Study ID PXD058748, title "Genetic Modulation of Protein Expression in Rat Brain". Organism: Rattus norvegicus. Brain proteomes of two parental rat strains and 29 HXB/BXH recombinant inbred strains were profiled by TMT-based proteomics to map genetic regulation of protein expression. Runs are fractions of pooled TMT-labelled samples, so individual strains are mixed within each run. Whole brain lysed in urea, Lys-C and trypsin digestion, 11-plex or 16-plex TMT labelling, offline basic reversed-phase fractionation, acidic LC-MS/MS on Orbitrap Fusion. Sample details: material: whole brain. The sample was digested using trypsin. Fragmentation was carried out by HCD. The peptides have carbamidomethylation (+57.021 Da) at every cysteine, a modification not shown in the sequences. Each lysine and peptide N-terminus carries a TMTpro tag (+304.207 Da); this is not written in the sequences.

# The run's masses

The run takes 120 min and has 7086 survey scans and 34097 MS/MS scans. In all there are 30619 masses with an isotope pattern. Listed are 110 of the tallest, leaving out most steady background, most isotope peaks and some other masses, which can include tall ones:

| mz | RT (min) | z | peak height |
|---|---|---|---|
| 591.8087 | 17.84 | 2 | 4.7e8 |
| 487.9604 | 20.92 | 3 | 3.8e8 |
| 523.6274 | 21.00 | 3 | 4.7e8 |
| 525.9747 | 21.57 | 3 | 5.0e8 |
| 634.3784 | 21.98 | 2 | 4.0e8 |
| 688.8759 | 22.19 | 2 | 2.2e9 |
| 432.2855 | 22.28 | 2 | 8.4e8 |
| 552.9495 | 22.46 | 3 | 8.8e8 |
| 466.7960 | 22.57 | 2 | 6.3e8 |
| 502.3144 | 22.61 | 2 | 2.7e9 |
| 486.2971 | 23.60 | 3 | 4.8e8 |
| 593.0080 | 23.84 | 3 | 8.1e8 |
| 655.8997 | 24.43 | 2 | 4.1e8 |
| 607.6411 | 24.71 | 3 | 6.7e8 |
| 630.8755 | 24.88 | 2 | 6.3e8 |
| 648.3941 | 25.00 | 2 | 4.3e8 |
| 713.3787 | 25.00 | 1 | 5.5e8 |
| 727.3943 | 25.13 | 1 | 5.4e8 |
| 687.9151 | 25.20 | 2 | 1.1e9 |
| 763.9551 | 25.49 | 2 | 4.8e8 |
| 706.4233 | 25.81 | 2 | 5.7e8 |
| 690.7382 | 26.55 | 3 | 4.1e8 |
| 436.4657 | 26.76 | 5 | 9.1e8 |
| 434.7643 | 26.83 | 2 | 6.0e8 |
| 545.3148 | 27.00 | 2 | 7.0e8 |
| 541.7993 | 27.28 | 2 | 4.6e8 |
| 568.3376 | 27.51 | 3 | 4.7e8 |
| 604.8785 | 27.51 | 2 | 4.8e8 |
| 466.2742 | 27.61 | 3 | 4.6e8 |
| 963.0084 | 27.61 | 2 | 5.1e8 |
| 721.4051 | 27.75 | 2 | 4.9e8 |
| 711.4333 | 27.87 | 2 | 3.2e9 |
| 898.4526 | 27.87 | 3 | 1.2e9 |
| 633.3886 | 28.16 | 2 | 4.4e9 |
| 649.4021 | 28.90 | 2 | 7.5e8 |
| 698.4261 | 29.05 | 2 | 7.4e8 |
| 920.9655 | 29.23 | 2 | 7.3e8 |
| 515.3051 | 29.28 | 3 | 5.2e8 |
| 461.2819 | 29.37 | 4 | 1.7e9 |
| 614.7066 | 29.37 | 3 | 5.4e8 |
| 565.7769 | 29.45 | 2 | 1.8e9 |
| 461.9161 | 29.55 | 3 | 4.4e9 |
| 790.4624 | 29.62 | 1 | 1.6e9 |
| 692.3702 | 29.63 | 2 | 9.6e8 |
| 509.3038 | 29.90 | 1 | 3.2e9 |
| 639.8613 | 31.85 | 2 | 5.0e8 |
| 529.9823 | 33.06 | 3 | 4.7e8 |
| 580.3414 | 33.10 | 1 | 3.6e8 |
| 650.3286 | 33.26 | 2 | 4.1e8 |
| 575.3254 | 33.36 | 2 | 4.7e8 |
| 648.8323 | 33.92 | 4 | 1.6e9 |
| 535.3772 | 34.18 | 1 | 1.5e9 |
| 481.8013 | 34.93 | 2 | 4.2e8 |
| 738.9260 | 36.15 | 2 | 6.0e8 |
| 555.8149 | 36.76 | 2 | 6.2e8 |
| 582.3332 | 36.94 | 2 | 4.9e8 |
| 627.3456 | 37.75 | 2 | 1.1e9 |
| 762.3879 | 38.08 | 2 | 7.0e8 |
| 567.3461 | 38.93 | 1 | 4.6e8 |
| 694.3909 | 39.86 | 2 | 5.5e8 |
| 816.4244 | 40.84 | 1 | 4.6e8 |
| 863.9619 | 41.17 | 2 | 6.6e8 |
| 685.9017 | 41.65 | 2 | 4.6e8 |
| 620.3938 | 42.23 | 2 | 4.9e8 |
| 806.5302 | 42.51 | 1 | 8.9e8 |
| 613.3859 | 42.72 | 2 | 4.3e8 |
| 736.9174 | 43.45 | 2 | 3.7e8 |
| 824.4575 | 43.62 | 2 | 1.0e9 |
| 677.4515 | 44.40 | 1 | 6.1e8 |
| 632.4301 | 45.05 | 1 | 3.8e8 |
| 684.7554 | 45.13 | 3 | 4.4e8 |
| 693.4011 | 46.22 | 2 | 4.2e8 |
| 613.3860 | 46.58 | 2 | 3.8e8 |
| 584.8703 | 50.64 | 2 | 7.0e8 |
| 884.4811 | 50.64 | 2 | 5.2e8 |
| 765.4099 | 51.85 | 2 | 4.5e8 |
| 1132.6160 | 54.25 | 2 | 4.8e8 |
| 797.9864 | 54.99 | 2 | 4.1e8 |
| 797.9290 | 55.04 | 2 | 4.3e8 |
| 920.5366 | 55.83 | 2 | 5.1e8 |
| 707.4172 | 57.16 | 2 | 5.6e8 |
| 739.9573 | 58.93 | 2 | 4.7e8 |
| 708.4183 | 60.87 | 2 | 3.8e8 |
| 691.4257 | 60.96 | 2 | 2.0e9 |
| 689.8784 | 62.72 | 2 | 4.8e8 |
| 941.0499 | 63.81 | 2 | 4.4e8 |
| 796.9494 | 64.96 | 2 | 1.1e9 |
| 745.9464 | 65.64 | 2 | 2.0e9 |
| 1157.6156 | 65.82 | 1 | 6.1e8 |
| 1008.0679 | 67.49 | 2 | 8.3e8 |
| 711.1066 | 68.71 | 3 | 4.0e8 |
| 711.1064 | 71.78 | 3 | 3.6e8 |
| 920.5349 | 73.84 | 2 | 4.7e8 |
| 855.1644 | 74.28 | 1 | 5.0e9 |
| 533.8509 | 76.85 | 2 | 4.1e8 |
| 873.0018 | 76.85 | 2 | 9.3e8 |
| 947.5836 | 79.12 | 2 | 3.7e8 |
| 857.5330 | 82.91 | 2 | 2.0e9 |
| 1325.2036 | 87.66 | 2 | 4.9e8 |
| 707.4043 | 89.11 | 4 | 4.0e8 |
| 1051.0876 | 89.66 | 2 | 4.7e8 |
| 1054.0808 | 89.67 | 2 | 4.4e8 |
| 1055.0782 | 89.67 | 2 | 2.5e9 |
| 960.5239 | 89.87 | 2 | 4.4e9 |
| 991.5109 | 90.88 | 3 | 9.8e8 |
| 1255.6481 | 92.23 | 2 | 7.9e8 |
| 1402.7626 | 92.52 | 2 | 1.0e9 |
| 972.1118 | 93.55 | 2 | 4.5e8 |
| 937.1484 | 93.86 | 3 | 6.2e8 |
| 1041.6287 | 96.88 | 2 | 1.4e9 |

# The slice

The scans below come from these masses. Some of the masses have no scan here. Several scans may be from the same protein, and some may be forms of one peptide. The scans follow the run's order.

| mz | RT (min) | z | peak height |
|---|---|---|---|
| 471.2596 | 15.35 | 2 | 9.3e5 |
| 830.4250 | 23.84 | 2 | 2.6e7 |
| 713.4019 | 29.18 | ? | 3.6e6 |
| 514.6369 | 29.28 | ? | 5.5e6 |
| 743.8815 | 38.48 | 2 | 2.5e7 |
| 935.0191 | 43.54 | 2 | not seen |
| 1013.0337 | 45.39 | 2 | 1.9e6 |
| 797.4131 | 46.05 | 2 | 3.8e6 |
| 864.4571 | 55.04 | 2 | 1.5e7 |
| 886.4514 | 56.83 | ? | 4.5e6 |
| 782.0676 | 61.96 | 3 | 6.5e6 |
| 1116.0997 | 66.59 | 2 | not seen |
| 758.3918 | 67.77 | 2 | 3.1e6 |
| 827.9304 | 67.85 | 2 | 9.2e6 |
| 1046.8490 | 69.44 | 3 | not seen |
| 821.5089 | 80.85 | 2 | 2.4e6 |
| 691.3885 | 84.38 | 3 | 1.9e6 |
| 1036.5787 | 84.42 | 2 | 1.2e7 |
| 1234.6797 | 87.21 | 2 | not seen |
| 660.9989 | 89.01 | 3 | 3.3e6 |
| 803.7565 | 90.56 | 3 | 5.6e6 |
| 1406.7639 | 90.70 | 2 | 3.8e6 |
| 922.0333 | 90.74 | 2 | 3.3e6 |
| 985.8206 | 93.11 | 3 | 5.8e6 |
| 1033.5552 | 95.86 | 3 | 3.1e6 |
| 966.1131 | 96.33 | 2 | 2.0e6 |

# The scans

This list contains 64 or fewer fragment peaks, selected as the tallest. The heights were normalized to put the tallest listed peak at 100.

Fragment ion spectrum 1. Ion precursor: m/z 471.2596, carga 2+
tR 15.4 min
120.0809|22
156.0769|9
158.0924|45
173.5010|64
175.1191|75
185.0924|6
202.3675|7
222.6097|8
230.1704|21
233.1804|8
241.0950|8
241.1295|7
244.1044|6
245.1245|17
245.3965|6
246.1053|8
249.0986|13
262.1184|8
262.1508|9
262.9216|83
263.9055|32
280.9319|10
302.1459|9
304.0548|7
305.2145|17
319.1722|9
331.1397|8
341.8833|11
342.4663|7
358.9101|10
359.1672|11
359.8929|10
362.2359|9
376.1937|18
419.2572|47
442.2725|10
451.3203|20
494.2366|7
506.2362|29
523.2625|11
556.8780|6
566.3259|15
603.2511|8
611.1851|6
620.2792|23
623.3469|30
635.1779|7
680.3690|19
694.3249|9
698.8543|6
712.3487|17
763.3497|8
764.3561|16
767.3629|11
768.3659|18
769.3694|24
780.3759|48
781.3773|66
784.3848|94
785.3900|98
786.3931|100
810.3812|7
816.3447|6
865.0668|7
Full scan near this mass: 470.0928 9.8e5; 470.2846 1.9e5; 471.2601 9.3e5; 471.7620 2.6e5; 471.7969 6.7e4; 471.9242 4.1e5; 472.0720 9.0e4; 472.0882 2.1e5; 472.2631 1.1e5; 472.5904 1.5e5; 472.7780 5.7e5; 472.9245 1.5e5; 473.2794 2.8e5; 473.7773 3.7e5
Peptide candidates:
1) GGFGGSR: 99%
Protein: Heterogeneous nuclear ribonucleoprotein A1 (Hnrnpa1, P04256)
Labelled peaks: 120.0809 is imm F, 158.0924 is y1-NH3, 175.1191 is y1, 245.1245 is y2-NH3, 262.1184 is internal-GFG, 262.1508 is y2, 302.1459 is y3-NH3, 305.2145 is intact tag, 319.1722 is y3, 359.1672 is y4-NH3, 362.2359 is b1, 376.1937 is y4, 419.2572 is b2, 506.2362 is y5-NH3, 523.2625 is y5, 566.3259 is b3, 623.3469 is b4, 680.3690 is b5

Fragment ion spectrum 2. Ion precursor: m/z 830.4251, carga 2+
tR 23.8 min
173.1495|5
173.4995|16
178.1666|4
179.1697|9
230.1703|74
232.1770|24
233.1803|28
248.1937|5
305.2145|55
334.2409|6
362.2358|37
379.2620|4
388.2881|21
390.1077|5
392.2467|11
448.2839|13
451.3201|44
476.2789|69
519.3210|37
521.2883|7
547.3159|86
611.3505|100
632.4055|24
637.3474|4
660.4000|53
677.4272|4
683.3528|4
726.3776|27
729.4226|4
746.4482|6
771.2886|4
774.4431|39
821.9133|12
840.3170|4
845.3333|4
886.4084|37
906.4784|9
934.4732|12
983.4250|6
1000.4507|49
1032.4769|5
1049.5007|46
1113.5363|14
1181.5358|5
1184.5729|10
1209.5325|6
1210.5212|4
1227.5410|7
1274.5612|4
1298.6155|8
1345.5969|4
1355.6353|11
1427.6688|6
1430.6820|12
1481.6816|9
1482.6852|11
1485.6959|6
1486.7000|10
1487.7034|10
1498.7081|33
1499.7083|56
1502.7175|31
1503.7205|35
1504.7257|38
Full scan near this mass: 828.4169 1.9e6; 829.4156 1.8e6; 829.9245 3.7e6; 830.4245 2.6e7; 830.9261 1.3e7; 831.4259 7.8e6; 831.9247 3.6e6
Peptide candidates:
1) GNALNCDCK: 99%
Protein: Leucine-rich repeat LGI family, member 3 (Lgi3, D3ZN61)
Labelled peaks: 305.2145 is intact tag, 334.2409 is a1, 362.2358 is b1, 390.1077 is internal-NCD, 448.2839 is a2, 451.3201 is y1, 476.2789 is b2, 519.3210 is a3, 547.3159 is b3, 611.3505 is y2, 632.4055 is a4, 660.4000 is b4, 726.3776 is y3, 746.4482 is a5, 774.4431 is b5, 821.9133 is prec-NH3++, 886.4084 is y4, 906.4784 is a6, 934.4732 is b6, 983.4250 is y5-NH3, 1000.4507 is y5, 1032.4769 is b7-NH3, 1049.5007 is b7, 1113.5363 is y6, 1181.5358 is a8, 1184.5729 is y7, 1209.5325 is b8, 1298.6155 is y8

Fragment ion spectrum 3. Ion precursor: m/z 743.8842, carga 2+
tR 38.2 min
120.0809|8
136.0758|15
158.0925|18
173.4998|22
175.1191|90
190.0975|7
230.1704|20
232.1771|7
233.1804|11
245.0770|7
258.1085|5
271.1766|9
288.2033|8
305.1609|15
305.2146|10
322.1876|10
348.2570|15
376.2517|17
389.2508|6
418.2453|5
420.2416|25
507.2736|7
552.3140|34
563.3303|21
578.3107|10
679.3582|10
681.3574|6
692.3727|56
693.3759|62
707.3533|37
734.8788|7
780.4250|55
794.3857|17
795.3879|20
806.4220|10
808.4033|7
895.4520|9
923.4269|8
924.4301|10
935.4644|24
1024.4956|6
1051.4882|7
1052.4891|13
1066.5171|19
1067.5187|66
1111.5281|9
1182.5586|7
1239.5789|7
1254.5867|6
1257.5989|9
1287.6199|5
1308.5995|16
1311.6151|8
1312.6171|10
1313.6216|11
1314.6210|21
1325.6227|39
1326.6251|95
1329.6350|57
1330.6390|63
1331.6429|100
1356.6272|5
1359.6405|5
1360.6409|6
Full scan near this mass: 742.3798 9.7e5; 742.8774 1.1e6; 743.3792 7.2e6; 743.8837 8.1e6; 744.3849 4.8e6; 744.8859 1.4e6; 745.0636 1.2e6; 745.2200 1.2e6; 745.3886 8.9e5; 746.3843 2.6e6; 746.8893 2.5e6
Peptide candidates:
1) ASEDVEYTLR: 90%
Protein: Proton myo-inositol cotransporter (Slc2a13, Q921A2)
Labelled peaks: 136.0758 is imm Y, 158.0925 is y1-NH3, 175.1191 is y1, 271.1766 is y2-NH3, 288.2033 is y2, 305.2146 is intact tag, 348.2570 is a1, 376.2517 is b1, 389.2508 is y3, 552.3140 is y4, 681.3574 is y5, 707.3533 is b4, 734.8788 is prec-H2O++, 780.4250 is y6, 806.4220 is b5, 895.4520 is y7, 935.4644 is b6, 1024.4956 is y8, 1111.5281 is y9
Probable co-eluting peptide: DSATDEQLFR (2+), giving 322.1876 is y2, 507.2736 is b2, 563.3303 is y4, 578.3107 is b3, 679.3582 is b4, 692.3727 is y5, 794.3857 is b5, 923.4269 is b6, 1051.4882 is b7, 1066.5171 is y9

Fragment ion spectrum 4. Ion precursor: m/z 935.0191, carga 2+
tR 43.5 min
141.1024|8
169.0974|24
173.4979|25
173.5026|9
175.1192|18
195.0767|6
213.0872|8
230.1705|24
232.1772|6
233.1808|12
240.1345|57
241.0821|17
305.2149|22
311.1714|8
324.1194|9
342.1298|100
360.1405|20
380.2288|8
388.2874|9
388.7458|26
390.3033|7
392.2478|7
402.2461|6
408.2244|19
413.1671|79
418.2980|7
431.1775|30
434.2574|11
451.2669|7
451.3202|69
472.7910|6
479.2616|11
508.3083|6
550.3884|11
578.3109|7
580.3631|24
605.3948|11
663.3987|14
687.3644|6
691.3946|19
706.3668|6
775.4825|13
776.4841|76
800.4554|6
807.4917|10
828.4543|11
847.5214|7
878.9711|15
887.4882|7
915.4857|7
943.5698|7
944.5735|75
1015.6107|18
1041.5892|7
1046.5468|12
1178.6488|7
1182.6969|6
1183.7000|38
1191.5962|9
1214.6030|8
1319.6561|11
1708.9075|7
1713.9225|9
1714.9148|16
Peptide candidates:
1) ESGLHSFEQVK: 99%
Protein: Long-chain-fatty-acid--CoA ligase 6 (Acsl6, P33124)
Labelled peaks: 305.2149 is intact tag, 434.2574 is b1, 451.3202 is y1, 550.3884 is y2, 578.3109 is b3, 663.3987 is a4, 691.3946 is b4, 800.4554 is a5, 807.4917 is y4, 828.4543 is b5, 887.4882 is a6, 915.4857 is b6, 1041.5892 is y6, 1178.6488 is y7, 1191.5962 is b8, 1319.6561 is b9

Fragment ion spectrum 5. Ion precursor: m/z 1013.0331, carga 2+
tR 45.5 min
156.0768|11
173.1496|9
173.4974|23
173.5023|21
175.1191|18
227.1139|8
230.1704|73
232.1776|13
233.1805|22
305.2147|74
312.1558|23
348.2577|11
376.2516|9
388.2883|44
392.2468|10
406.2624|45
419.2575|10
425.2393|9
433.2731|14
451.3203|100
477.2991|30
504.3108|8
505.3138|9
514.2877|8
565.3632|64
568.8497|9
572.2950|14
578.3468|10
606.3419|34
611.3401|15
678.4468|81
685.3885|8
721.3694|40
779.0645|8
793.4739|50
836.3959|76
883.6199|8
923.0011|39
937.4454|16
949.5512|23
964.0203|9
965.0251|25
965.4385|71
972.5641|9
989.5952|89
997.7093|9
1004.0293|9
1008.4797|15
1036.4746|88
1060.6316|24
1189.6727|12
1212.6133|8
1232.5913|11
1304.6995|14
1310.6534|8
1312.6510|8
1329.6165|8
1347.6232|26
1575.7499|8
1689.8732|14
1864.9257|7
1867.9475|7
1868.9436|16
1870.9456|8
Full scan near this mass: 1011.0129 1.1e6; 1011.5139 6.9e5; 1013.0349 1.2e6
Peptide candidates:
1) TAEDDEAPVDLNK: 99%
Protein: Phosphatidylinositol 4-phosphate 3-kinase C2 domain-containing subunit alpha (Pik3c2a, D3ZTF6)
Labelled peaks: 305.2147 is intact tag, 312.1558 is internal-PVD, 406.2624 is b1, 425.2393 is internal-PVDL, 451.3203 is y1, 477.2991 is b2, 565.3632 is y2, 578.3468 is a3, 606.3419 is b3, 678.4468 is y3, 721.3694 is b4, 793.4739 is y4, 836.3959 is b5, 937.4454 is a6, 965.4385 is b6, 972.5641 is y6-NH3, 989.5952 is y6, 1004.0293 is prec-H2O++, 1008.4797 is a7, 1036.4746 is b7, 1060.6316 is y7, 1189.6727 is y8, 1232.5913 is b9, 1304.6995 is y9, 1329.6165 is b10-H2O, 1347.6232 is b10

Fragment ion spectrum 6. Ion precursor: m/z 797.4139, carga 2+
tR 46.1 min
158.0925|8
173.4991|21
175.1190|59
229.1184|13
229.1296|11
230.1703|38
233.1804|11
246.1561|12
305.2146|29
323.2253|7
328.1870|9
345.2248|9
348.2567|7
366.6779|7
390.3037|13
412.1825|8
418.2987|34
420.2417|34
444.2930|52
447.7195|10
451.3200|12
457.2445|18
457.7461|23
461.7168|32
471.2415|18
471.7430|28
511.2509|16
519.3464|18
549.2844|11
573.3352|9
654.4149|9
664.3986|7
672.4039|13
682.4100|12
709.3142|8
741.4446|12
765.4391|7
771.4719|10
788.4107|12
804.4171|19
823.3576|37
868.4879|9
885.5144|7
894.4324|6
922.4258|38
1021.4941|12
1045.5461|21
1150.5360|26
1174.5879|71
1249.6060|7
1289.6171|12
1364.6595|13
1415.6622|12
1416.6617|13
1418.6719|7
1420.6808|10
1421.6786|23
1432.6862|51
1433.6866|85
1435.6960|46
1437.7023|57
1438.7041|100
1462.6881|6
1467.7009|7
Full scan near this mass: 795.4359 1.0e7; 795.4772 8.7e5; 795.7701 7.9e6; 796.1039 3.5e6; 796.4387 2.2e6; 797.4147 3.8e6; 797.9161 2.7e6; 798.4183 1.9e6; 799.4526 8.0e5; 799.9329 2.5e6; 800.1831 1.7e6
Peptide candidates:
1) DECNVVEVVAR: 99%
Protein: Nucleoplasmin-3 (Npm3, D3ZYK9)
Labelled peaks: 158.0925 is y1-NH3, 175.1190 is y1, 229.1296 is y2-NH3, 246.1561 is y2, 305.2146 is intact tag, 328.1870 is internal-VVE, 345.2248 is y3, 420.2417 is b1, 444.2930 is y4, 549.2844 is b2, 573.3352 is y5, 672.4039 is y6, 709.3142 is b3, 771.4719 is y7, 788.4107 is prec-H2O++, 823.3576 is b4, 868.4879 is y8-NH3, 885.5144 is y8, 894.4324 is a5, 922.4258 is b5, 1021.4941 is b6, 1045.5461 is y9, 1150.5360 is b7, 1174.5879 is y10, 1249.6060 is b8

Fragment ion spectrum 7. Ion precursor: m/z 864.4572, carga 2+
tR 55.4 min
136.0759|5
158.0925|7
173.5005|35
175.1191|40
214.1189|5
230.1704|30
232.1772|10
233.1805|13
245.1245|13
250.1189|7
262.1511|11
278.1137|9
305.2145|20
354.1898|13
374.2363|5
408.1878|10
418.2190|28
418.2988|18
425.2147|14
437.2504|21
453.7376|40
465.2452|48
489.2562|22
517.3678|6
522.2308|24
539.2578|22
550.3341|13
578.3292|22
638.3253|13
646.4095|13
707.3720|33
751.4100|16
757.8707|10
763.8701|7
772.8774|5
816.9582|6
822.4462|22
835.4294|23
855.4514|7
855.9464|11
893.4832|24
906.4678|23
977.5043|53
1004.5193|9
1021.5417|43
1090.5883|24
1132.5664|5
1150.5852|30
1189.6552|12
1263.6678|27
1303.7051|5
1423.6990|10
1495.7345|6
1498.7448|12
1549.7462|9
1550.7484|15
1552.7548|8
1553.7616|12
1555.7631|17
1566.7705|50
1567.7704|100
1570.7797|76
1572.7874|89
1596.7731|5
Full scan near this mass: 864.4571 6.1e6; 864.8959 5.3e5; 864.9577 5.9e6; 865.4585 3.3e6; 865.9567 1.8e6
Peptide candidates:
1) CLEQAALVNYSR: 99%
Protein: Calcium-dependent secretion activator 1 (Cadps, Q62717)
Labelled peaks: 136.0759 is imm Y, 158.0925 is y1-NH3, 175.1191 is y1, 214.1189 is internal-VN, 245.1245 is y2-NH3, 250.1189 is internal-NY-CO, 262.1511 is y2, 278.1137 is internal-NY, 305.2145 is intact tag, 408.1878 is y3-NH3, 425.2147 is y3, 437.2504 is a1, 465.2452 is b1, 522.2308 is y4-NH3, 539.2578 is y4, 550.3341 is a2, 578.3292 is b2, 638.3253 is y5, 707.3720 is b3, 751.4100 is y6, 822.4462 is y7, 835.4294 is b4, 855.4514 is prec-H2O++, 855.9464 is prec-NH3++, 893.4832 is y8, 906.4678 is b5, 977.5043 is b6, 1004.5193 is y9-NH3, 1021.5417 is y9, 1090.5883 is b7, 1132.5664 is y10-H2O, 1150.5852 is y10, 1189.6552 is b8, 1263.6678 is y11, 1303.7051 is b9

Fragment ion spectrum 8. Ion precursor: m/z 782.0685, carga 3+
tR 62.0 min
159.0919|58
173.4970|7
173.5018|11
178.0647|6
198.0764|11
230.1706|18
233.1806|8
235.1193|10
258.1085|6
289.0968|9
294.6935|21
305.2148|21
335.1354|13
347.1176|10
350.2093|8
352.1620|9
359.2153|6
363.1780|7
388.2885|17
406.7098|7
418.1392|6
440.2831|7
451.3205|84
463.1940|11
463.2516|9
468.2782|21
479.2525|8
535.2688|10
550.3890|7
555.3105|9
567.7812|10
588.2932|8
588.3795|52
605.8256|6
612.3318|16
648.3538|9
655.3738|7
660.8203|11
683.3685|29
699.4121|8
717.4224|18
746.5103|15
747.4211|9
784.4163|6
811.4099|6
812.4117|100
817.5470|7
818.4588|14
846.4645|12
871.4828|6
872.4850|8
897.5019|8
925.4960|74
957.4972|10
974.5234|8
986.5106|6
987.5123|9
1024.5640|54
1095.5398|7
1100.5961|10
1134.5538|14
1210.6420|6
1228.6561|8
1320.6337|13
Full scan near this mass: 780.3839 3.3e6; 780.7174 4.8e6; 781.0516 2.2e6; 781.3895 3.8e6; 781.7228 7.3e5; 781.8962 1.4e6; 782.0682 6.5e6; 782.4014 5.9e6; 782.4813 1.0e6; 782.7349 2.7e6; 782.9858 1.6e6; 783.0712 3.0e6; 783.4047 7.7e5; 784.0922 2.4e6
Peptide candidates:
1) YSGAELVWCQEEHK: 99%
Protein: 2-oxoglutarate dehydrogenase-like, mitochondrial (Ogdhl, D3ZQD3)
Labelled peaks: 159.0919 is imm W, 258.1085 is internal-QE, 289.0968 is internal-CQ, 294.6935 is y2++, 305.2148 is intact tag, 347.1176 is internal-WC, 350.2093 is y3-H2O++, 359.2153 is y3++, 418.1392 is internal-CQE, 440.2831 is a1, 451.3205 is y1, 468.2782 is b1, 479.2525 is y5-NH3++, 555.3105 is b2, 567.7812 is y6++, 588.3795 is y2, 612.3318 is b3, 655.3738 is a4, 660.8203 is y7++, 683.3685 is b4, 699.4121 is y3-H2O, 717.4224 is y3, 784.4163 is a5, 812.4117 is b5, 846.4645 is y4, 897.5019 is a6, 925.4960 is b6, 957.4972 is y5-NH3, 974.5234 is y5, 1024.5640 is b7, 1134.5538 is y6, 1210.6420 is b8, 1320.6337 is y7

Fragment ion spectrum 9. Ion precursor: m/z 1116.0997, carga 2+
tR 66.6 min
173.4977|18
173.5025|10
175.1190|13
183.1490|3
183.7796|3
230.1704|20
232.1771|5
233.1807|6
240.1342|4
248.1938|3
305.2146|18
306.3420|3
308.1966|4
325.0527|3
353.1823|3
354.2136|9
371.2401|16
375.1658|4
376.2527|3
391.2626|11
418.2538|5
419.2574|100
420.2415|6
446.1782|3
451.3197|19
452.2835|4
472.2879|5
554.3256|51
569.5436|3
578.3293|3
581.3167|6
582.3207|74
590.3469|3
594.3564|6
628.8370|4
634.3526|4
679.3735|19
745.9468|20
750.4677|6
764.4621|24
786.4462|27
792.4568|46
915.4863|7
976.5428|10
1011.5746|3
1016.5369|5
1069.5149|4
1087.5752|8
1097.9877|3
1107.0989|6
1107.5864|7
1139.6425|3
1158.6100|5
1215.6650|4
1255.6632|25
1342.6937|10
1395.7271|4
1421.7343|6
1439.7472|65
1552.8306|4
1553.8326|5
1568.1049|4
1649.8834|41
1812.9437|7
Peptide candidates:
1) NYPLPSPAATEGGSLTPVR: 99%
Protein: Regulatory associated protein of MTOR, complex 1 (Rptor, D3ZDU2)
Labelled peaks: 175.1190 is y1, 240.1342 is internal-PAA, 305.2146 is intact tag, 308.1966 is internal-PLP, 353.1823 is internal-PSPA, 354.2136 is y3-NH3, 371.2401 is y3, 391.2626 is a1, 419.2574 is b1, 472.2879 is y4, 554.3256 is a2, 582.3207 is b2, 679.3735 is b3, 764.4621 is a4, 786.4462 is y8, 792.4568 is b4, 915.4863 is y9, 976.5428 is b6, 1016.5369 is y10, 1087.5752 is y11, 1107.0989 is prec-H2O++, 1107.5864 is prec-NH3++, 1158.6100 is y12, 1215.6650 is b9, 1255.6632 is y13, 1342.6937 is y14, 1421.7343 is y15-H2O, 1439.7472 is y15, 1552.8306 is y16, 1553.8326 is y16 M+1, 1649.8834 is y17, 1812.9437 is y18

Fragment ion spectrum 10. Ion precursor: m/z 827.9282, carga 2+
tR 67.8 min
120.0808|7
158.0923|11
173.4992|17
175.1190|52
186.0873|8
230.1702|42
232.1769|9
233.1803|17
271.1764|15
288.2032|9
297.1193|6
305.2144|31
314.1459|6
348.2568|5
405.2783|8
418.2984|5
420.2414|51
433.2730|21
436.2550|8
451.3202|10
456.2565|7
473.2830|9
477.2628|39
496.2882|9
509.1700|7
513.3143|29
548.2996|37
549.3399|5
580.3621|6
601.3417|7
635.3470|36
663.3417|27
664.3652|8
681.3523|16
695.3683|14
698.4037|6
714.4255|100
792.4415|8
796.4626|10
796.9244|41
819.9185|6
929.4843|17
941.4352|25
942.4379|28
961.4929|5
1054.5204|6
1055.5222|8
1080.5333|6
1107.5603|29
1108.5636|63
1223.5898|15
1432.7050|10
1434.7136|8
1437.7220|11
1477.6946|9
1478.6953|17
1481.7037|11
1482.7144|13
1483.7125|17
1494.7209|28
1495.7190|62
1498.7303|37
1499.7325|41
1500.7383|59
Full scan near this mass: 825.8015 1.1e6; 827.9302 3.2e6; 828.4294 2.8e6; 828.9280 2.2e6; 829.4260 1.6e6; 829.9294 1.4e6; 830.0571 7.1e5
Peptide candidates:
1) QDFMDLQGQLR: 99%
Protein: Carnitine O-acetyltransferase (Crat, Q704S8)
Labelled peaks: 120.0808 is imm F, 158.0923 is y1-NH3, 175.1190 is y1, 271.1764 is y2-NH3, 288.2032 is y2, 305.2144 is intact tag, 314.1459 is internal-QGQ, 405.2783 is a1, 433.2730 is b1, 456.2565 is y4-NH3, 473.2830 is y4, 509.1700 is internal-DFMD, 548.2996 is b2, 601.3417 is y5, 695.3683 is b3, 714.4255 is y6, 941.4352 is b5, 942.4379 is b5 M+1, 1054.5204 is b6, 1107.5603 is y9

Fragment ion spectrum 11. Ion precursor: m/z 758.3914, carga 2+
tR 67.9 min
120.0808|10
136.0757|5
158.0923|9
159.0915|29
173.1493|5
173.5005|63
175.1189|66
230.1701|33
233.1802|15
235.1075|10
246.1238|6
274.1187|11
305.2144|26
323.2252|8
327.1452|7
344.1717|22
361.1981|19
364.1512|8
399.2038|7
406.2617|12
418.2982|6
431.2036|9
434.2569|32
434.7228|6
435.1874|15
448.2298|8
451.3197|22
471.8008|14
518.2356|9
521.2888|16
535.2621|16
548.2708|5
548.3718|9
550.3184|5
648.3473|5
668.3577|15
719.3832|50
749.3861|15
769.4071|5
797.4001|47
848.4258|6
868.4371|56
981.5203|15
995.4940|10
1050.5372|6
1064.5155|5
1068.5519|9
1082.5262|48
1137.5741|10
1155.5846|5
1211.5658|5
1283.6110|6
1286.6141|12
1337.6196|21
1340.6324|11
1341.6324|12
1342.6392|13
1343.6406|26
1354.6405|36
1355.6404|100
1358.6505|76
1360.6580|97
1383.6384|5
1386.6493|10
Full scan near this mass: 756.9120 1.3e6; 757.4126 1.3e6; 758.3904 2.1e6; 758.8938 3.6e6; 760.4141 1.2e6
Peptide candidates:
1) ESFEAISSWR: 99%
Protein: Ras-related protein Rab-23 (Rab23, D3ZRM5)
Labelled peaks: 120.0808 is imm F, 158.0923 is y1-NH3, 159.0915 is imm W, 175.1189 is y1, 235.1075 is internal-SF, 246.1238 is internal-SW-CO, 274.1187 is internal-SW, 305.2144 is intact tag, 344.1717 is y2-NH3, 361.1981 is y2, 364.1512 is internal-SFE, 406.2617 is a1, 431.2036 is y3-NH3, 434.2569 is b1, 435.1874 is internal-SFEA, 448.2298 is y3, 518.2356 is y4-NH3, 521.2888 is b2, 535.2621 is y4, 648.3473 is y5, 668.3577 is b3, 719.3832 is y6, 749.3861 is prec-H2O++, 769.4071 is a4, 797.4001 is b4, 848.4258 is y7, 868.4371 is b5, 981.5203 is b6, 995.4940 is y8, 1050.5372 is b7-H2O, 1064.5155 is y9-H2O, 1068.5519 is b7, 1082.5262 is y9, 1137.5741 is b8-H2O, 1155.5846 is b8

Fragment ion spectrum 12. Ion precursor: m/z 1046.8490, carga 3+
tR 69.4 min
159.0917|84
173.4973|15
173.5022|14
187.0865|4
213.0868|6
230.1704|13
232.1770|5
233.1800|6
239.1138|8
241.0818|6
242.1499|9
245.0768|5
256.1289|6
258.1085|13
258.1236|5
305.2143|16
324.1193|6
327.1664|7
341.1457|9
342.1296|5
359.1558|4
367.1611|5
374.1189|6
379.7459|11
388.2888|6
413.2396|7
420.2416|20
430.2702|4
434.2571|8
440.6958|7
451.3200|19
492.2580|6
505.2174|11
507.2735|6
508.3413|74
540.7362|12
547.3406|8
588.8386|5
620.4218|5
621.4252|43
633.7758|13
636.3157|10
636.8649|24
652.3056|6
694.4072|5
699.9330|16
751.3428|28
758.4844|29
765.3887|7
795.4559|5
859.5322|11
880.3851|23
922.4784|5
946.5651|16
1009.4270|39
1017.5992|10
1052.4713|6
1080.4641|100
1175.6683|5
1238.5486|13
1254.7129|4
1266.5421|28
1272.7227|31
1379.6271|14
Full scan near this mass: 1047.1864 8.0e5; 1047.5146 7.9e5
Peptide candidates:
1) DSEDEEAWIQETEPSAASTHLGK: 99%
Protein: Spectrin alpha chain, erythrocytic 1 (Spta1, D4A678)
Labelled peaks: 159.0917 is imm W, 239.1138 is internal-TH, 242.1499 is internal-IQ, 245.0768 is internal-ED, 256.1289 is internal-PSA, 258.1085 is internal-QE, 258.1236 is internal-AW, 305.2143 is intact tag, 327.1664 is internal-PSAA, 341.1457 is internal-QET-H2O, 359.1558 is internal-QET, 374.1189 is internal-EDE, 379.7459 is y4++, 420.2416 is b1, 430.2702 is y5++, 451.3200 is y1, 507.2735 is b2, 508.3413 is y2, 621.4252 is y3, 636.3157 is b3, 636.8649 is y10++, 751.3428 is b4, 758.4844 is y4, 859.5322 is y5, 880.3851 is b5, 946.5651 is y6, 1009.4270 is b6, 1017.5992 is y7, 1052.4713 is a7, 1080.4641 is b7, 1175.6683 is y9, 1238.5486 is a8, 1254.7129 is y10-H2O, 1266.5421 is b8, 1272.7227 is y10, 1379.6271 is b9

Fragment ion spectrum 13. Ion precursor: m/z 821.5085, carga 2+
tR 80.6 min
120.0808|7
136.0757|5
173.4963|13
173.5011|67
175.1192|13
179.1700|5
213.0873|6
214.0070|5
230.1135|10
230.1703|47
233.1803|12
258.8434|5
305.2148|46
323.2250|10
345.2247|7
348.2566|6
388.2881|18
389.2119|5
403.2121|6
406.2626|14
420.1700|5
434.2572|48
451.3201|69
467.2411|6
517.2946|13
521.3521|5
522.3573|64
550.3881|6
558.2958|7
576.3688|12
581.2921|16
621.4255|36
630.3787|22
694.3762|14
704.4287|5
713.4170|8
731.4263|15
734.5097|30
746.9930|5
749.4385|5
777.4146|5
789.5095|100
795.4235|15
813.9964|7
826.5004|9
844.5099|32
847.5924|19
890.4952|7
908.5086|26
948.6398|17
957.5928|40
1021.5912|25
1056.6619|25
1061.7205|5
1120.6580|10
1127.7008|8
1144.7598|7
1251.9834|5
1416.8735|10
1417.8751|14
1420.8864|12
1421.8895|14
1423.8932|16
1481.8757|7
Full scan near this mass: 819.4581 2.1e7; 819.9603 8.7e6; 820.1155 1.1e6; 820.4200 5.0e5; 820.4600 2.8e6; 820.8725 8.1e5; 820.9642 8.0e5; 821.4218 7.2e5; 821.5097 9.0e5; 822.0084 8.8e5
Peptide candidates:
1) EM[Oxidation]ITLLVAK: 99%
Protein: Calcium-dependent secretion activator 1 (Cadps, Q62717)
Labelled peaks: 305.2148 is intact tag, 406.2626 is a1, 434.2572 is b1, 451.3201 is y1, 517.2946 is b2-CH4SO, 522.3573 is y2, 581.2921 is b2, 621.4255 is y3, 630.3787 is b3-CH4SO, 694.3762 is b3, 731.4263 is b4-CH4SO, 734.5097 is y4, 777.4146 is b4-H2O, 789.5095 is prec-CH4SO++, 795.4235 is b4, 844.5099 is b5-CH4SO, 847.5924 is y5, 890.4952 is b5-H2O, 908.5086 is b5, 948.6398 is y6, 957.5928 is b6-CH4SO, 1021.5912 is b6, 1056.6619 is b7-CH4SO, 1061.7205 is y7, 1120.6580 is b7, 1127.7008 is b8-CH4SO, 1144.7598 is y8-CH4SO

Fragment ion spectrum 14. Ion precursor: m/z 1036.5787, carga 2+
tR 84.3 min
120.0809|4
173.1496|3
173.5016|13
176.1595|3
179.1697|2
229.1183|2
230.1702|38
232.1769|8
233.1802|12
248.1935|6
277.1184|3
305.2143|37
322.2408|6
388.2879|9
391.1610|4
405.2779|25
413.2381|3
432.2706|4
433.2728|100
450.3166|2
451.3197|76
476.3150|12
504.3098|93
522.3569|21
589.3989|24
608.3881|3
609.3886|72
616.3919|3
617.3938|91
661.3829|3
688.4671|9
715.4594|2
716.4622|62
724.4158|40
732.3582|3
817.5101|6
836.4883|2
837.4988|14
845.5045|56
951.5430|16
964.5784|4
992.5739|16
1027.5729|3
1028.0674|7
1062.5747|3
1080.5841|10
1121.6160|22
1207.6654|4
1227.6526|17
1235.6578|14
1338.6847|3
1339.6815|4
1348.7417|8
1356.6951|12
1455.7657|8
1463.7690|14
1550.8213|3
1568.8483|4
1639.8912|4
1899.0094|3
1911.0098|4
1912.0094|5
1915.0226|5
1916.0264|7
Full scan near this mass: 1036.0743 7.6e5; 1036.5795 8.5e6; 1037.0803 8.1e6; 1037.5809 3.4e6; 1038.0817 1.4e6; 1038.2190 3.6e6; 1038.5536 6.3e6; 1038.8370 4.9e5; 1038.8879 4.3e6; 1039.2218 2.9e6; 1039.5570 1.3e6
Peptide candidates:
1) QALVEFENIDSAK: 99%
Protein: Heterogeneous nuclear ribonucleoprotein L-like (Hnrnpll, A0ABK0M262)
Labelled peaks: 120.0809 is imm F, 229.1183 is internal-VE, 277.1184 is internal-EF, 305.2143 is intact tag, 391.1610 is internal-FEN, 405.2779 is a1, 413.2381 is internal-ALVE, 433.2728 is b1, 451.3197 is y1, 476.3150 is a2, 504.3098 is b2, 522.3569 is y2, 589.3989 is a3, 609.3886 is y3, 617.3938 is b3, 688.4671 is a4, 716.4622 is b4, 724.4158 is y4, 817.5101 is a5, 837.4988 is y5, 845.5045 is b5, 951.5430 is y6, 964.5784 is a6, 992.5739 is b6, 1027.5729 is prec-H2O++, 1028.0674 is prec-NH3++, 1062.5747 is y7-H2O, 1080.5841 is y7, 1121.6160 is b7, 1207.6654 is a8, 1227.6526 is y8, 1235.6578 is b8, 1338.6847 is y9-H2O, 1339.6815 is y9-NH3, 1348.7417 is b9, 1356.6951 is y9, 1455.7657 is y10, 1463.7690 is b10, 1568.8483 is y11, 1639.8912 is y12

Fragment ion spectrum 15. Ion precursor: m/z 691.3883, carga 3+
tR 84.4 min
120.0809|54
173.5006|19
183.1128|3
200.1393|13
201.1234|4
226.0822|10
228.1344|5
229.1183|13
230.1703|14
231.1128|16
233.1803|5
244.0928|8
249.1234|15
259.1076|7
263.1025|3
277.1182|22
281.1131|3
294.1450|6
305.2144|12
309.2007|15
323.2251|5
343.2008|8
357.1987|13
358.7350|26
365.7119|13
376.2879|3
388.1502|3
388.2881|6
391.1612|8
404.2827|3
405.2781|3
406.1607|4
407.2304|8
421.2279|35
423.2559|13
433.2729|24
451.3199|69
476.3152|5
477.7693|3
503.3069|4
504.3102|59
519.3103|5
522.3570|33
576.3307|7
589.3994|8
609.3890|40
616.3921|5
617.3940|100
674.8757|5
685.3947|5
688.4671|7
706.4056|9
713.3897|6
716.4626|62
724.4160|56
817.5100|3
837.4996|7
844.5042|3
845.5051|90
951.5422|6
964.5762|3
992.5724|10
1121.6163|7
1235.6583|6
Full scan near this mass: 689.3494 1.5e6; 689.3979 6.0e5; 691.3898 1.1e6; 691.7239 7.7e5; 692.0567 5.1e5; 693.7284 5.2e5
The same neutral mass as scan 14, in a different charge state and at about the same time. The peaks in common include that scan's b7, b8, y1, y2, y3, y4, y5 and y6.
Peptide candidates:
1) QALVEFENIDSAK: 99%
Protein: Heterogeneous nuclear ribonucleoprotein L-like (Hnrnpll, A0ABK0M262)
Labelled peaks: 120.0809 is imm F, 200.1393 is internal-NI-CO, 201.1234 is internal-VE-CO, 226.0822 is internal-EN-H2O, 228.1344 is internal-NI, 229.1183 is internal-VE, 244.0928 is internal-EN, 249.1234 is internal-EF-CO, 259.1076 is internal-EF-H2O, 277.1182 is internal-EF, 305.2144 is intact tag, 388.1502 is internal-EFE-H2O, 391.1612 is internal-FEN, 405.2781 is a1, 406.1607 is internal-EFE, 433.2729 is b1, 451.3199 is y1, 476.3152 is a2, 504.3102 is b2, 522.3570 is y2, 589.3994 is a3, 609.3890 is y3, 617.3940 is b3, 688.4671 is a4, 706.4056 is y4-H2O, 716.4626 is b4, 724.4160 is y4, 817.5100 is a5, 837.4996 is y5, 845.5051 is b5, 951.5422 is y6, 964.5762 is a6, 992.5724 is b6, 1121.6163 is b7, 1235.6583 is b8

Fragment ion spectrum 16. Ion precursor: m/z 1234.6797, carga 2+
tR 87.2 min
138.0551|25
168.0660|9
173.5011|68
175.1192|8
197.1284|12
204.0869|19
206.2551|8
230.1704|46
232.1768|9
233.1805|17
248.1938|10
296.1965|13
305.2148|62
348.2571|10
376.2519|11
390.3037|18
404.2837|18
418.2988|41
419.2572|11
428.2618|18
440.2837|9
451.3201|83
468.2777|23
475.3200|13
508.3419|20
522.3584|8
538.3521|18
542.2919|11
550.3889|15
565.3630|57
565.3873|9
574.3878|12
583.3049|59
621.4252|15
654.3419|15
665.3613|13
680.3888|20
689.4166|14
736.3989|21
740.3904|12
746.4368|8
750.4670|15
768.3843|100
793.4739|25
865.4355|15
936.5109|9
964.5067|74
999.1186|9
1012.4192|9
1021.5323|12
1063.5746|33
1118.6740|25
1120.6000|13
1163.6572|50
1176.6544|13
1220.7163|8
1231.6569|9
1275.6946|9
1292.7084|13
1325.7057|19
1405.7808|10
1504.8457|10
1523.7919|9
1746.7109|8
Peptide candidates:
1) ICSALDGVETPAVTEAVK: 99%
Protein: Phosphatidylinositol 4-phosphate 3-kinase C2 domain-containing subunit alpha (Pik3c2a, D3ZTF6)
Labelled peaks: 305.2148 is intact tag, 390.3037 is a1, 418.2988 is b1, 451.3201 is y1, 550.3889 is y2, 621.4252 is y3, 665.3613 is b3, 736.3989 is b4, 750.4670 is y4, 936.5109 is a6, 964.5067 is b6, 1021.5323 is b7, 1118.6740 is y8, 1120.6000 is b8, 1504.8457 is y12

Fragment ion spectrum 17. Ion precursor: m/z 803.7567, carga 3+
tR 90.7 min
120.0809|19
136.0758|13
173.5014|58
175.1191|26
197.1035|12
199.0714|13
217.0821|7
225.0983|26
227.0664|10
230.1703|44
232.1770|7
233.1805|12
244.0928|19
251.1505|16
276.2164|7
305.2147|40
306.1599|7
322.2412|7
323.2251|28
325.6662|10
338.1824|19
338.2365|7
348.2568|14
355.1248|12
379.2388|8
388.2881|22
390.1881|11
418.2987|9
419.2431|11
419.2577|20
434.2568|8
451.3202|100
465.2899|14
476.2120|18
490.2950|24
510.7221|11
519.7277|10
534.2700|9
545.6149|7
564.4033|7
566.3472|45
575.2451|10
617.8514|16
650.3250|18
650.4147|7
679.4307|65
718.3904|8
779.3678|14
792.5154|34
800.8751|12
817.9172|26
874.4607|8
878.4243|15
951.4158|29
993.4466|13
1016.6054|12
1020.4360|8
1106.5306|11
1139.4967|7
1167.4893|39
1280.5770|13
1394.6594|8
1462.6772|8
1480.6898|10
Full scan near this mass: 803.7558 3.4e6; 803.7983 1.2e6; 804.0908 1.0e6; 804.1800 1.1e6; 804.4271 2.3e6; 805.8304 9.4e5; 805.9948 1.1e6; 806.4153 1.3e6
Peptide candidates:
1) NACEGDSELLSHLLDK: 99%
Protein: Krev interaction trapped protein 1 (Krit1, A6K277)
Labelled peaks: 197.1035 is internal-SH-CO, 199.0714 is internal-SE-H2O, 217.0821 is internal-SE, 225.0983 is internal-SH, 251.1505 is internal-HL, 305.2147 is intact tag, 338.1824 is internal-LSH, 419.2577 is b1, 451.3202 is y1, 465.2899 is y5++, 490.2950 is b2, 566.3472 is y2, 650.3250 is b3, 679.4307 is y3, 779.3678 is b4, 792.5154 is y4, 951.4158 is b6, 1016.6054 is y6, 1020.4360 is b7-H2O, 1139.4967 is a8, 1167.4893 is b8, 1280.5770 is b9, 1462.6772 is b11-H2O, 1480.6898 is b11

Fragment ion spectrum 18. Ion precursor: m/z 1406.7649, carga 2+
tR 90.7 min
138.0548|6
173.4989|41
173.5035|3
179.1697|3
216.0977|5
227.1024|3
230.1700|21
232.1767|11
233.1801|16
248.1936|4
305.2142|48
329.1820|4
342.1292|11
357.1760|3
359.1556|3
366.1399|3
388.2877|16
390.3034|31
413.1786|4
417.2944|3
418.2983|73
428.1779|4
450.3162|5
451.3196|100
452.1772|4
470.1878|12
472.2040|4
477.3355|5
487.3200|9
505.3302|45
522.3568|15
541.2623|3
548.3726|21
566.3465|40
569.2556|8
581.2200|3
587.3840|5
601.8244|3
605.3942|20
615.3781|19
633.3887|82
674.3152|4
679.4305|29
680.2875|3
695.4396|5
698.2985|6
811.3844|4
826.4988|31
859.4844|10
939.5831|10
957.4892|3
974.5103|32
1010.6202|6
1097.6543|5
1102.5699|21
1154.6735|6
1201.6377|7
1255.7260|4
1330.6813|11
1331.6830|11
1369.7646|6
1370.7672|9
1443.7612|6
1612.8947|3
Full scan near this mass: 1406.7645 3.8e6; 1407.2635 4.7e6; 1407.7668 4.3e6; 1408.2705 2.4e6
Peptide candidates:
1) LSQPEDQVEINTGSALFIDK: 99%
Protein: Serpin family A member 3N (Serpina3l, A0A0G2JYK0)
Labelled peaks: 216.0977 is internal-SQ, 227.1024 is internal-PE, 305.2142 is intact tag, 329.1820 is internal-INT, 342.1292 is internal-PED, 357.1760 is internal-QVE, 390.3034 is a1, 418.2983 is b1, 451.3196 is y1, 470.1878 is internal-QPED, 472.2040 is internal-EDQV, 477.3355 is a2, 487.3200 is b2-H2O, 505.3302 is b2, 566.3465 is y2, 569.2556 is internal-PEDQV, 605.3942 is a3, 615.3781 is b3-H2O, 633.3887 is b3, 679.4305 is y3, 698.2985 is internal-PEDQVE, 826.4988 is y4, 859.4844 is b5, 939.5831 is y5, 957.4892 is b6-NH3, 974.5103 is b6, 1010.6202 is y6, 1097.6543 is y7, 1102.5699 is b7, 1154.6735 is y8, 1201.6377 is b8, 1255.7260 is y9, 1330.6813 is b9, 1331.6830 is b9 M+1, 1369.7646 is y10, 1370.7672 is y10 M+1, 1443.7612 is b10

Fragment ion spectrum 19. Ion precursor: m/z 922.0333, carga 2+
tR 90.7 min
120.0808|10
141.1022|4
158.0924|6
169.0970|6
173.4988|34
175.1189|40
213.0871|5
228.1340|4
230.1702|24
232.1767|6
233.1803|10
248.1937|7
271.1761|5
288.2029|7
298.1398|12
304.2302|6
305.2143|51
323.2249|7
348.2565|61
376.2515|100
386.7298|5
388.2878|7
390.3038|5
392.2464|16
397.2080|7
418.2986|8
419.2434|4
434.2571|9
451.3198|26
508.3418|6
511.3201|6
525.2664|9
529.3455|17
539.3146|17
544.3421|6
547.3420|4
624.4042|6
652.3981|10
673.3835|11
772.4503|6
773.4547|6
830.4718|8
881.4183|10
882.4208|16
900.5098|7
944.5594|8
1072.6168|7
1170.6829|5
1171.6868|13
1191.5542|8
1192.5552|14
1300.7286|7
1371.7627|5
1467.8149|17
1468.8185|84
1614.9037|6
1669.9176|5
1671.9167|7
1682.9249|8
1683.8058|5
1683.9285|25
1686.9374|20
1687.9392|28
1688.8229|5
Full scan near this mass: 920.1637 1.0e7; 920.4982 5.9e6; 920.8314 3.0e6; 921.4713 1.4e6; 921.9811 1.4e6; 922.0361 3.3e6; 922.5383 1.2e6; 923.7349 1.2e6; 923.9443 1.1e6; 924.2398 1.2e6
Peptide candidates:
1) APAEVQITAEQLLR: 99%
Protein: Crooked neck-like protein 1 (Crnkl1, P63155)
Labelled peaks: 158.0924 is y1-NH3, 175.1189 is y1, 271.1761 is y2-NH3, 288.2029 is y2, 298.1398 is internal-PAE, 305.2143 is intact tag, 348.2565 is a1, 376.2515 is b1, 397.2080 is internal-PAEV, 525.2664 is internal-PAEVQ, 529.3455 is y4, 544.3421 is b3, 673.3835 is b4, 772.4503 is b5, 830.4718 is y7, 900.5098 is b6, 1170.6829 is y10, 1467.8149 is y13

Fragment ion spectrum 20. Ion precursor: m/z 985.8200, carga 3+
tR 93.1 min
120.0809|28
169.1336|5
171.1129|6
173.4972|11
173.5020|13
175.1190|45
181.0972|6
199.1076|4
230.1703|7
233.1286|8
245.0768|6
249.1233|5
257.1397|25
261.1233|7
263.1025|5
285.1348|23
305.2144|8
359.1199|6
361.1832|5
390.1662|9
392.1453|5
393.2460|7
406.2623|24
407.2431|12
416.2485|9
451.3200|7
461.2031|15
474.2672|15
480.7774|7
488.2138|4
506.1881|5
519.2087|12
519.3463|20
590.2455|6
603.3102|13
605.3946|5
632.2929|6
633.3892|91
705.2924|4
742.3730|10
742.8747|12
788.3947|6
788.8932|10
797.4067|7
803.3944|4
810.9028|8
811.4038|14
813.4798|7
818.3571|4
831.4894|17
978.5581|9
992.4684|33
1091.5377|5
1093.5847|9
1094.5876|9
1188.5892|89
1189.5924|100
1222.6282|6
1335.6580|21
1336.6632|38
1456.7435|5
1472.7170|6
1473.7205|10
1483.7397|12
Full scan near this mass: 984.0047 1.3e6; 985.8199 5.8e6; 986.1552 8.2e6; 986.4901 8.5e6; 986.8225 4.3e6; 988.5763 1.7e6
Peptide candidates:
1) TLNPTFDENFHFPVPYEELADR: 99%
Protein: Synaptotagmin-6 (Syt6, Q62746)
Labelled peaks: 120.0809 is imm F, 171.1129 is internal-PT-CO, 175.1190 is y1, 181.0972 is y3++, 199.1076 is internal-PT, 233.1286 is internal-PY-CO, 245.0768 is internal-DE, 249.1233 is internal-TF, 257.1397 is internal-FH-CO, 261.1233 is internal-PY, 263.1025 is internal-FD, 285.1348 is internal-FH, 305.2144 is intact tag, 359.1199 is internal-DEN, 361.1832 is y3, 390.1662 is internal-PYE, 392.1453 is internal-FDE, 406.2623 is b1, 461.2031 is internal-PTFD, 474.2672 is y4, 506.1881 is internal-FDEN, 519.2087 is internal-PYEE, 519.3463 is b2, 590.2455 is internal-PTFDE, 603.3102 is y5, 605.3946 is a3, 632.2929 is internal-PYEEL, 633.3892 is b3, 810.9028 is b11++, 811.4038 is b11++ M+1, 813.4798 is b5-H2O, 831.4894 is b5, 978.5581 is b6, 992.4684 is y8, 1091.5377 is y9, 1093.5847 is b7, 1094.5876 is b7 M+1, 1188.5892 is y10, 1189.5924 is y10 M+1, 1222.6282 is b8, 1335.6580 is y11, 1336.6632 is b9, 1472.7170 is y12, 1473.7205 is y12 M+1, 1483.7397 is b10

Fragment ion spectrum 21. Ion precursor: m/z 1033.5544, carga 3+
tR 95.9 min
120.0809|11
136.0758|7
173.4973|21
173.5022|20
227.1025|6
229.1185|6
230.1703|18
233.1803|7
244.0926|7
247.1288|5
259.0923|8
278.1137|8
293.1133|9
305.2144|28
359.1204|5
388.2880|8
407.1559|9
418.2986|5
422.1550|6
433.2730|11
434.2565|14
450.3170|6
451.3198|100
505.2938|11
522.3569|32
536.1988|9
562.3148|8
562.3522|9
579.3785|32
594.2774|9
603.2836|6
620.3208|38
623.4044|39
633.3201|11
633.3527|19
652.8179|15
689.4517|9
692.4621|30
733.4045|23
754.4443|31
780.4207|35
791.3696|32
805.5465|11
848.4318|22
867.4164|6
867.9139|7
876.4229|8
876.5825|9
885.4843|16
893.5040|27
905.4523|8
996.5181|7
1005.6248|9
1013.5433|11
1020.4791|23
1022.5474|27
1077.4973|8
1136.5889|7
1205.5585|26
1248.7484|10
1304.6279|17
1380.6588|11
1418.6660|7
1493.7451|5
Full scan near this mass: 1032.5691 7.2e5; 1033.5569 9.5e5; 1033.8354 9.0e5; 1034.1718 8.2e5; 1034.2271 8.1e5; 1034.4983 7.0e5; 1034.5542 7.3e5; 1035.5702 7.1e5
Peptide candidates:
1) QEAFLENEDLGNSVGSVEALLQK: 99%
Protein: Spectrin alpha chain, erythrocytic 1 (Spta1, D4A678)
Labelled peaks: 120.0809 is imm F, 305.2144 is intact tag, 359.1204 is internal-NED, 433.2730 is b1, 451.3198 is y1, 562.3148 is b2, 562.3522 is y2-NH3, 579.3785 is y2, 633.3527 is b3, 692.4621 is y3, 780.4207 is b4, 805.5465 is y4, 876.5825 is y5, 893.5040 is b5, 1005.6248 is y6, 1022.5474 is b6, 1136.5889 is b7, 1248.7484 is y9, 1380.6588 is b9, 1493.7451 is b10

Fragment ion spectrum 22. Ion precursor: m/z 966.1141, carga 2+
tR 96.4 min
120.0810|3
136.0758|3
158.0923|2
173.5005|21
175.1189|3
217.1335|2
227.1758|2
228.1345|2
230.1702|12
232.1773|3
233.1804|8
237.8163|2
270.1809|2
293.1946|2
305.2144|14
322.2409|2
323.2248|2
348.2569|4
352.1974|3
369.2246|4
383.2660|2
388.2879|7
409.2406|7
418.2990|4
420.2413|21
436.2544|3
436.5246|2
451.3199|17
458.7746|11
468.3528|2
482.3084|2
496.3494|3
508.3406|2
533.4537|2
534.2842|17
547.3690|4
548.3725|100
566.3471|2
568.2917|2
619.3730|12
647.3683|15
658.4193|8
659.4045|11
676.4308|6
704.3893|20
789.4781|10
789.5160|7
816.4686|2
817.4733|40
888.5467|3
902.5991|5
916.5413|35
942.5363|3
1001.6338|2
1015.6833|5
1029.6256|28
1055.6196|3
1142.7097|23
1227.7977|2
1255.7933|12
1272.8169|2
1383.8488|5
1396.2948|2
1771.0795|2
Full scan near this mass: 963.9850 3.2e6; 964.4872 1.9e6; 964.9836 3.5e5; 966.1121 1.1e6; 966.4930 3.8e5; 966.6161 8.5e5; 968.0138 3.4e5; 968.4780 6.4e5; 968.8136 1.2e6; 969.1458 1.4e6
Peptide candidates:
1) DNIGLVLLLQPK: 99%
Protein: Angel homolog 2 (Angel2, F1LT13)
Labelled peaks: 227.1758 is internal-LL, 228.1345 is internal-NI, 270.1809 is internal-GLV, 305.2144 is intact tag, 383.2660 is internal-IGLV, 420.2413 is b1, 451.3199 is y1, 508.3406 is y6++, 534.2842 is b2, 548.3725 is y2, 619.3730 is a3, 647.3683 is b3, 658.4193 is y3-H2O, 659.4045 is y3-NH3, 676.4308 is y3, 704.3893 is b4, 789.4781 is a5, 789.5160 is y4, 817.4733 is b5, 888.5467 is a6, 902.5991 is y5, 916.5413 is b6, 1001.6338 is a7, 1015.6833 is y6, 1029.6256 is b7, 1142.7097 is b8, 1227.7977 is a9, 1255.7933 is b9, 1383.8488 is b10

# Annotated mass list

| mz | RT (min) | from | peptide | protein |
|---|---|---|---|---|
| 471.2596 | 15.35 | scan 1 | GGFGGSR | Hnrnpa1 |
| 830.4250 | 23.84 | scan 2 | GNALNCDCK | Lgi3 |
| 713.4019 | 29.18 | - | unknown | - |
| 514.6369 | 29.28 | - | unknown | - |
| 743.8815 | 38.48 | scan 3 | ASEDVEYTLR | Slc2a13 |
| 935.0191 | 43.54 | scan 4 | ESGLHSFEQVK | Acsl6 |
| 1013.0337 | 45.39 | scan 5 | TAEDDEAPVDLNK | Pik3c2a |
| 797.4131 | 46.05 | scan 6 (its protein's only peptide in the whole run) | DECNVVEVVAR | Npm3 (rests on one peptide) |
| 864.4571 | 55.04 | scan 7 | CLEQAALVNYSR | Cadps |
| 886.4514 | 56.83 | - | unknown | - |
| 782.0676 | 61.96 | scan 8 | YSGAELVWCQEEHK | Ogdhl |
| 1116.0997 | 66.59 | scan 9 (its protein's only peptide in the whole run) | NYPLPSPAATEGGSLTPVR | Rptor (rests on one peptide) |
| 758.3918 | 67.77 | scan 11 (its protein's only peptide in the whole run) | ESFEAISSWR | Rab23 (rests on one peptide) |
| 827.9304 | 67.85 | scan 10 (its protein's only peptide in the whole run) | QDFMDLQGQLR | Crat (rests on one peptide) |
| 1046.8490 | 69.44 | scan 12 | DSEDEEAWIQETEPSAASTHLGK | Spta1 |
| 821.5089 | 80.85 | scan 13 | EM[Oxidation]ITLLVAK | Cadps |
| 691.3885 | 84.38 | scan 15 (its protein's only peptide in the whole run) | QALVEFENIDSAK | Hnrnpll (rests on one peptide) |
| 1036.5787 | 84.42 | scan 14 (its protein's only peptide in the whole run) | QALVEFENIDSAK | Hnrnpll (rests on one peptide) |
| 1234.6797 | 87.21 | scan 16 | ICSALDGVETPAVTEAVK | Pik3c2a |
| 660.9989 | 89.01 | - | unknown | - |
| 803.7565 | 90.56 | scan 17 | NACEGDSELLSHLLDK | Krit1 |
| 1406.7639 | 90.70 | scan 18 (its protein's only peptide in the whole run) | LSQPEDQVEINTGSALFIDK | Serpina3l (rests on one peptide) |
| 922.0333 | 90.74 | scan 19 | APAEVQITAEQLLR | Crnkl1 |
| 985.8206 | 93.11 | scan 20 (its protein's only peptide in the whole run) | TLNPTFDENFHFPVPYEELADR | Syt6 (rests on one peptide) |
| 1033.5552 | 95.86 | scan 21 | QEAFLENEDLGNSVGSVEALLQK | Spta1 |
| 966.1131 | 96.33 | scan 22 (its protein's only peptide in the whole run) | DNIGLVLLLQPK | Angel2 (rests on one peptide) |

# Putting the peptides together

- Scans 5 and 16: 2 peptides of Phosphatidylinositol 4-phosphate 3-kinase C2 domain-containing subunit alpha (Pik3c2a, D3ZTF6). These scans cover residues 522-534 and 586-603 of its 1687 residues.
- Scans 7 and 13: 2 peptides of Calcium-dependent secretion activator 1 (Cadps, Q62717). These scans cover residues 839-850 and 1112-1120 of its 1289 residues.
- Scans 12 and 21: 2 peptides of Spectrin alpha chain, erythrocytic 1 (Spta1, D4A678). These scans cover residues 493-515 and 799-821 of its 2415 residues.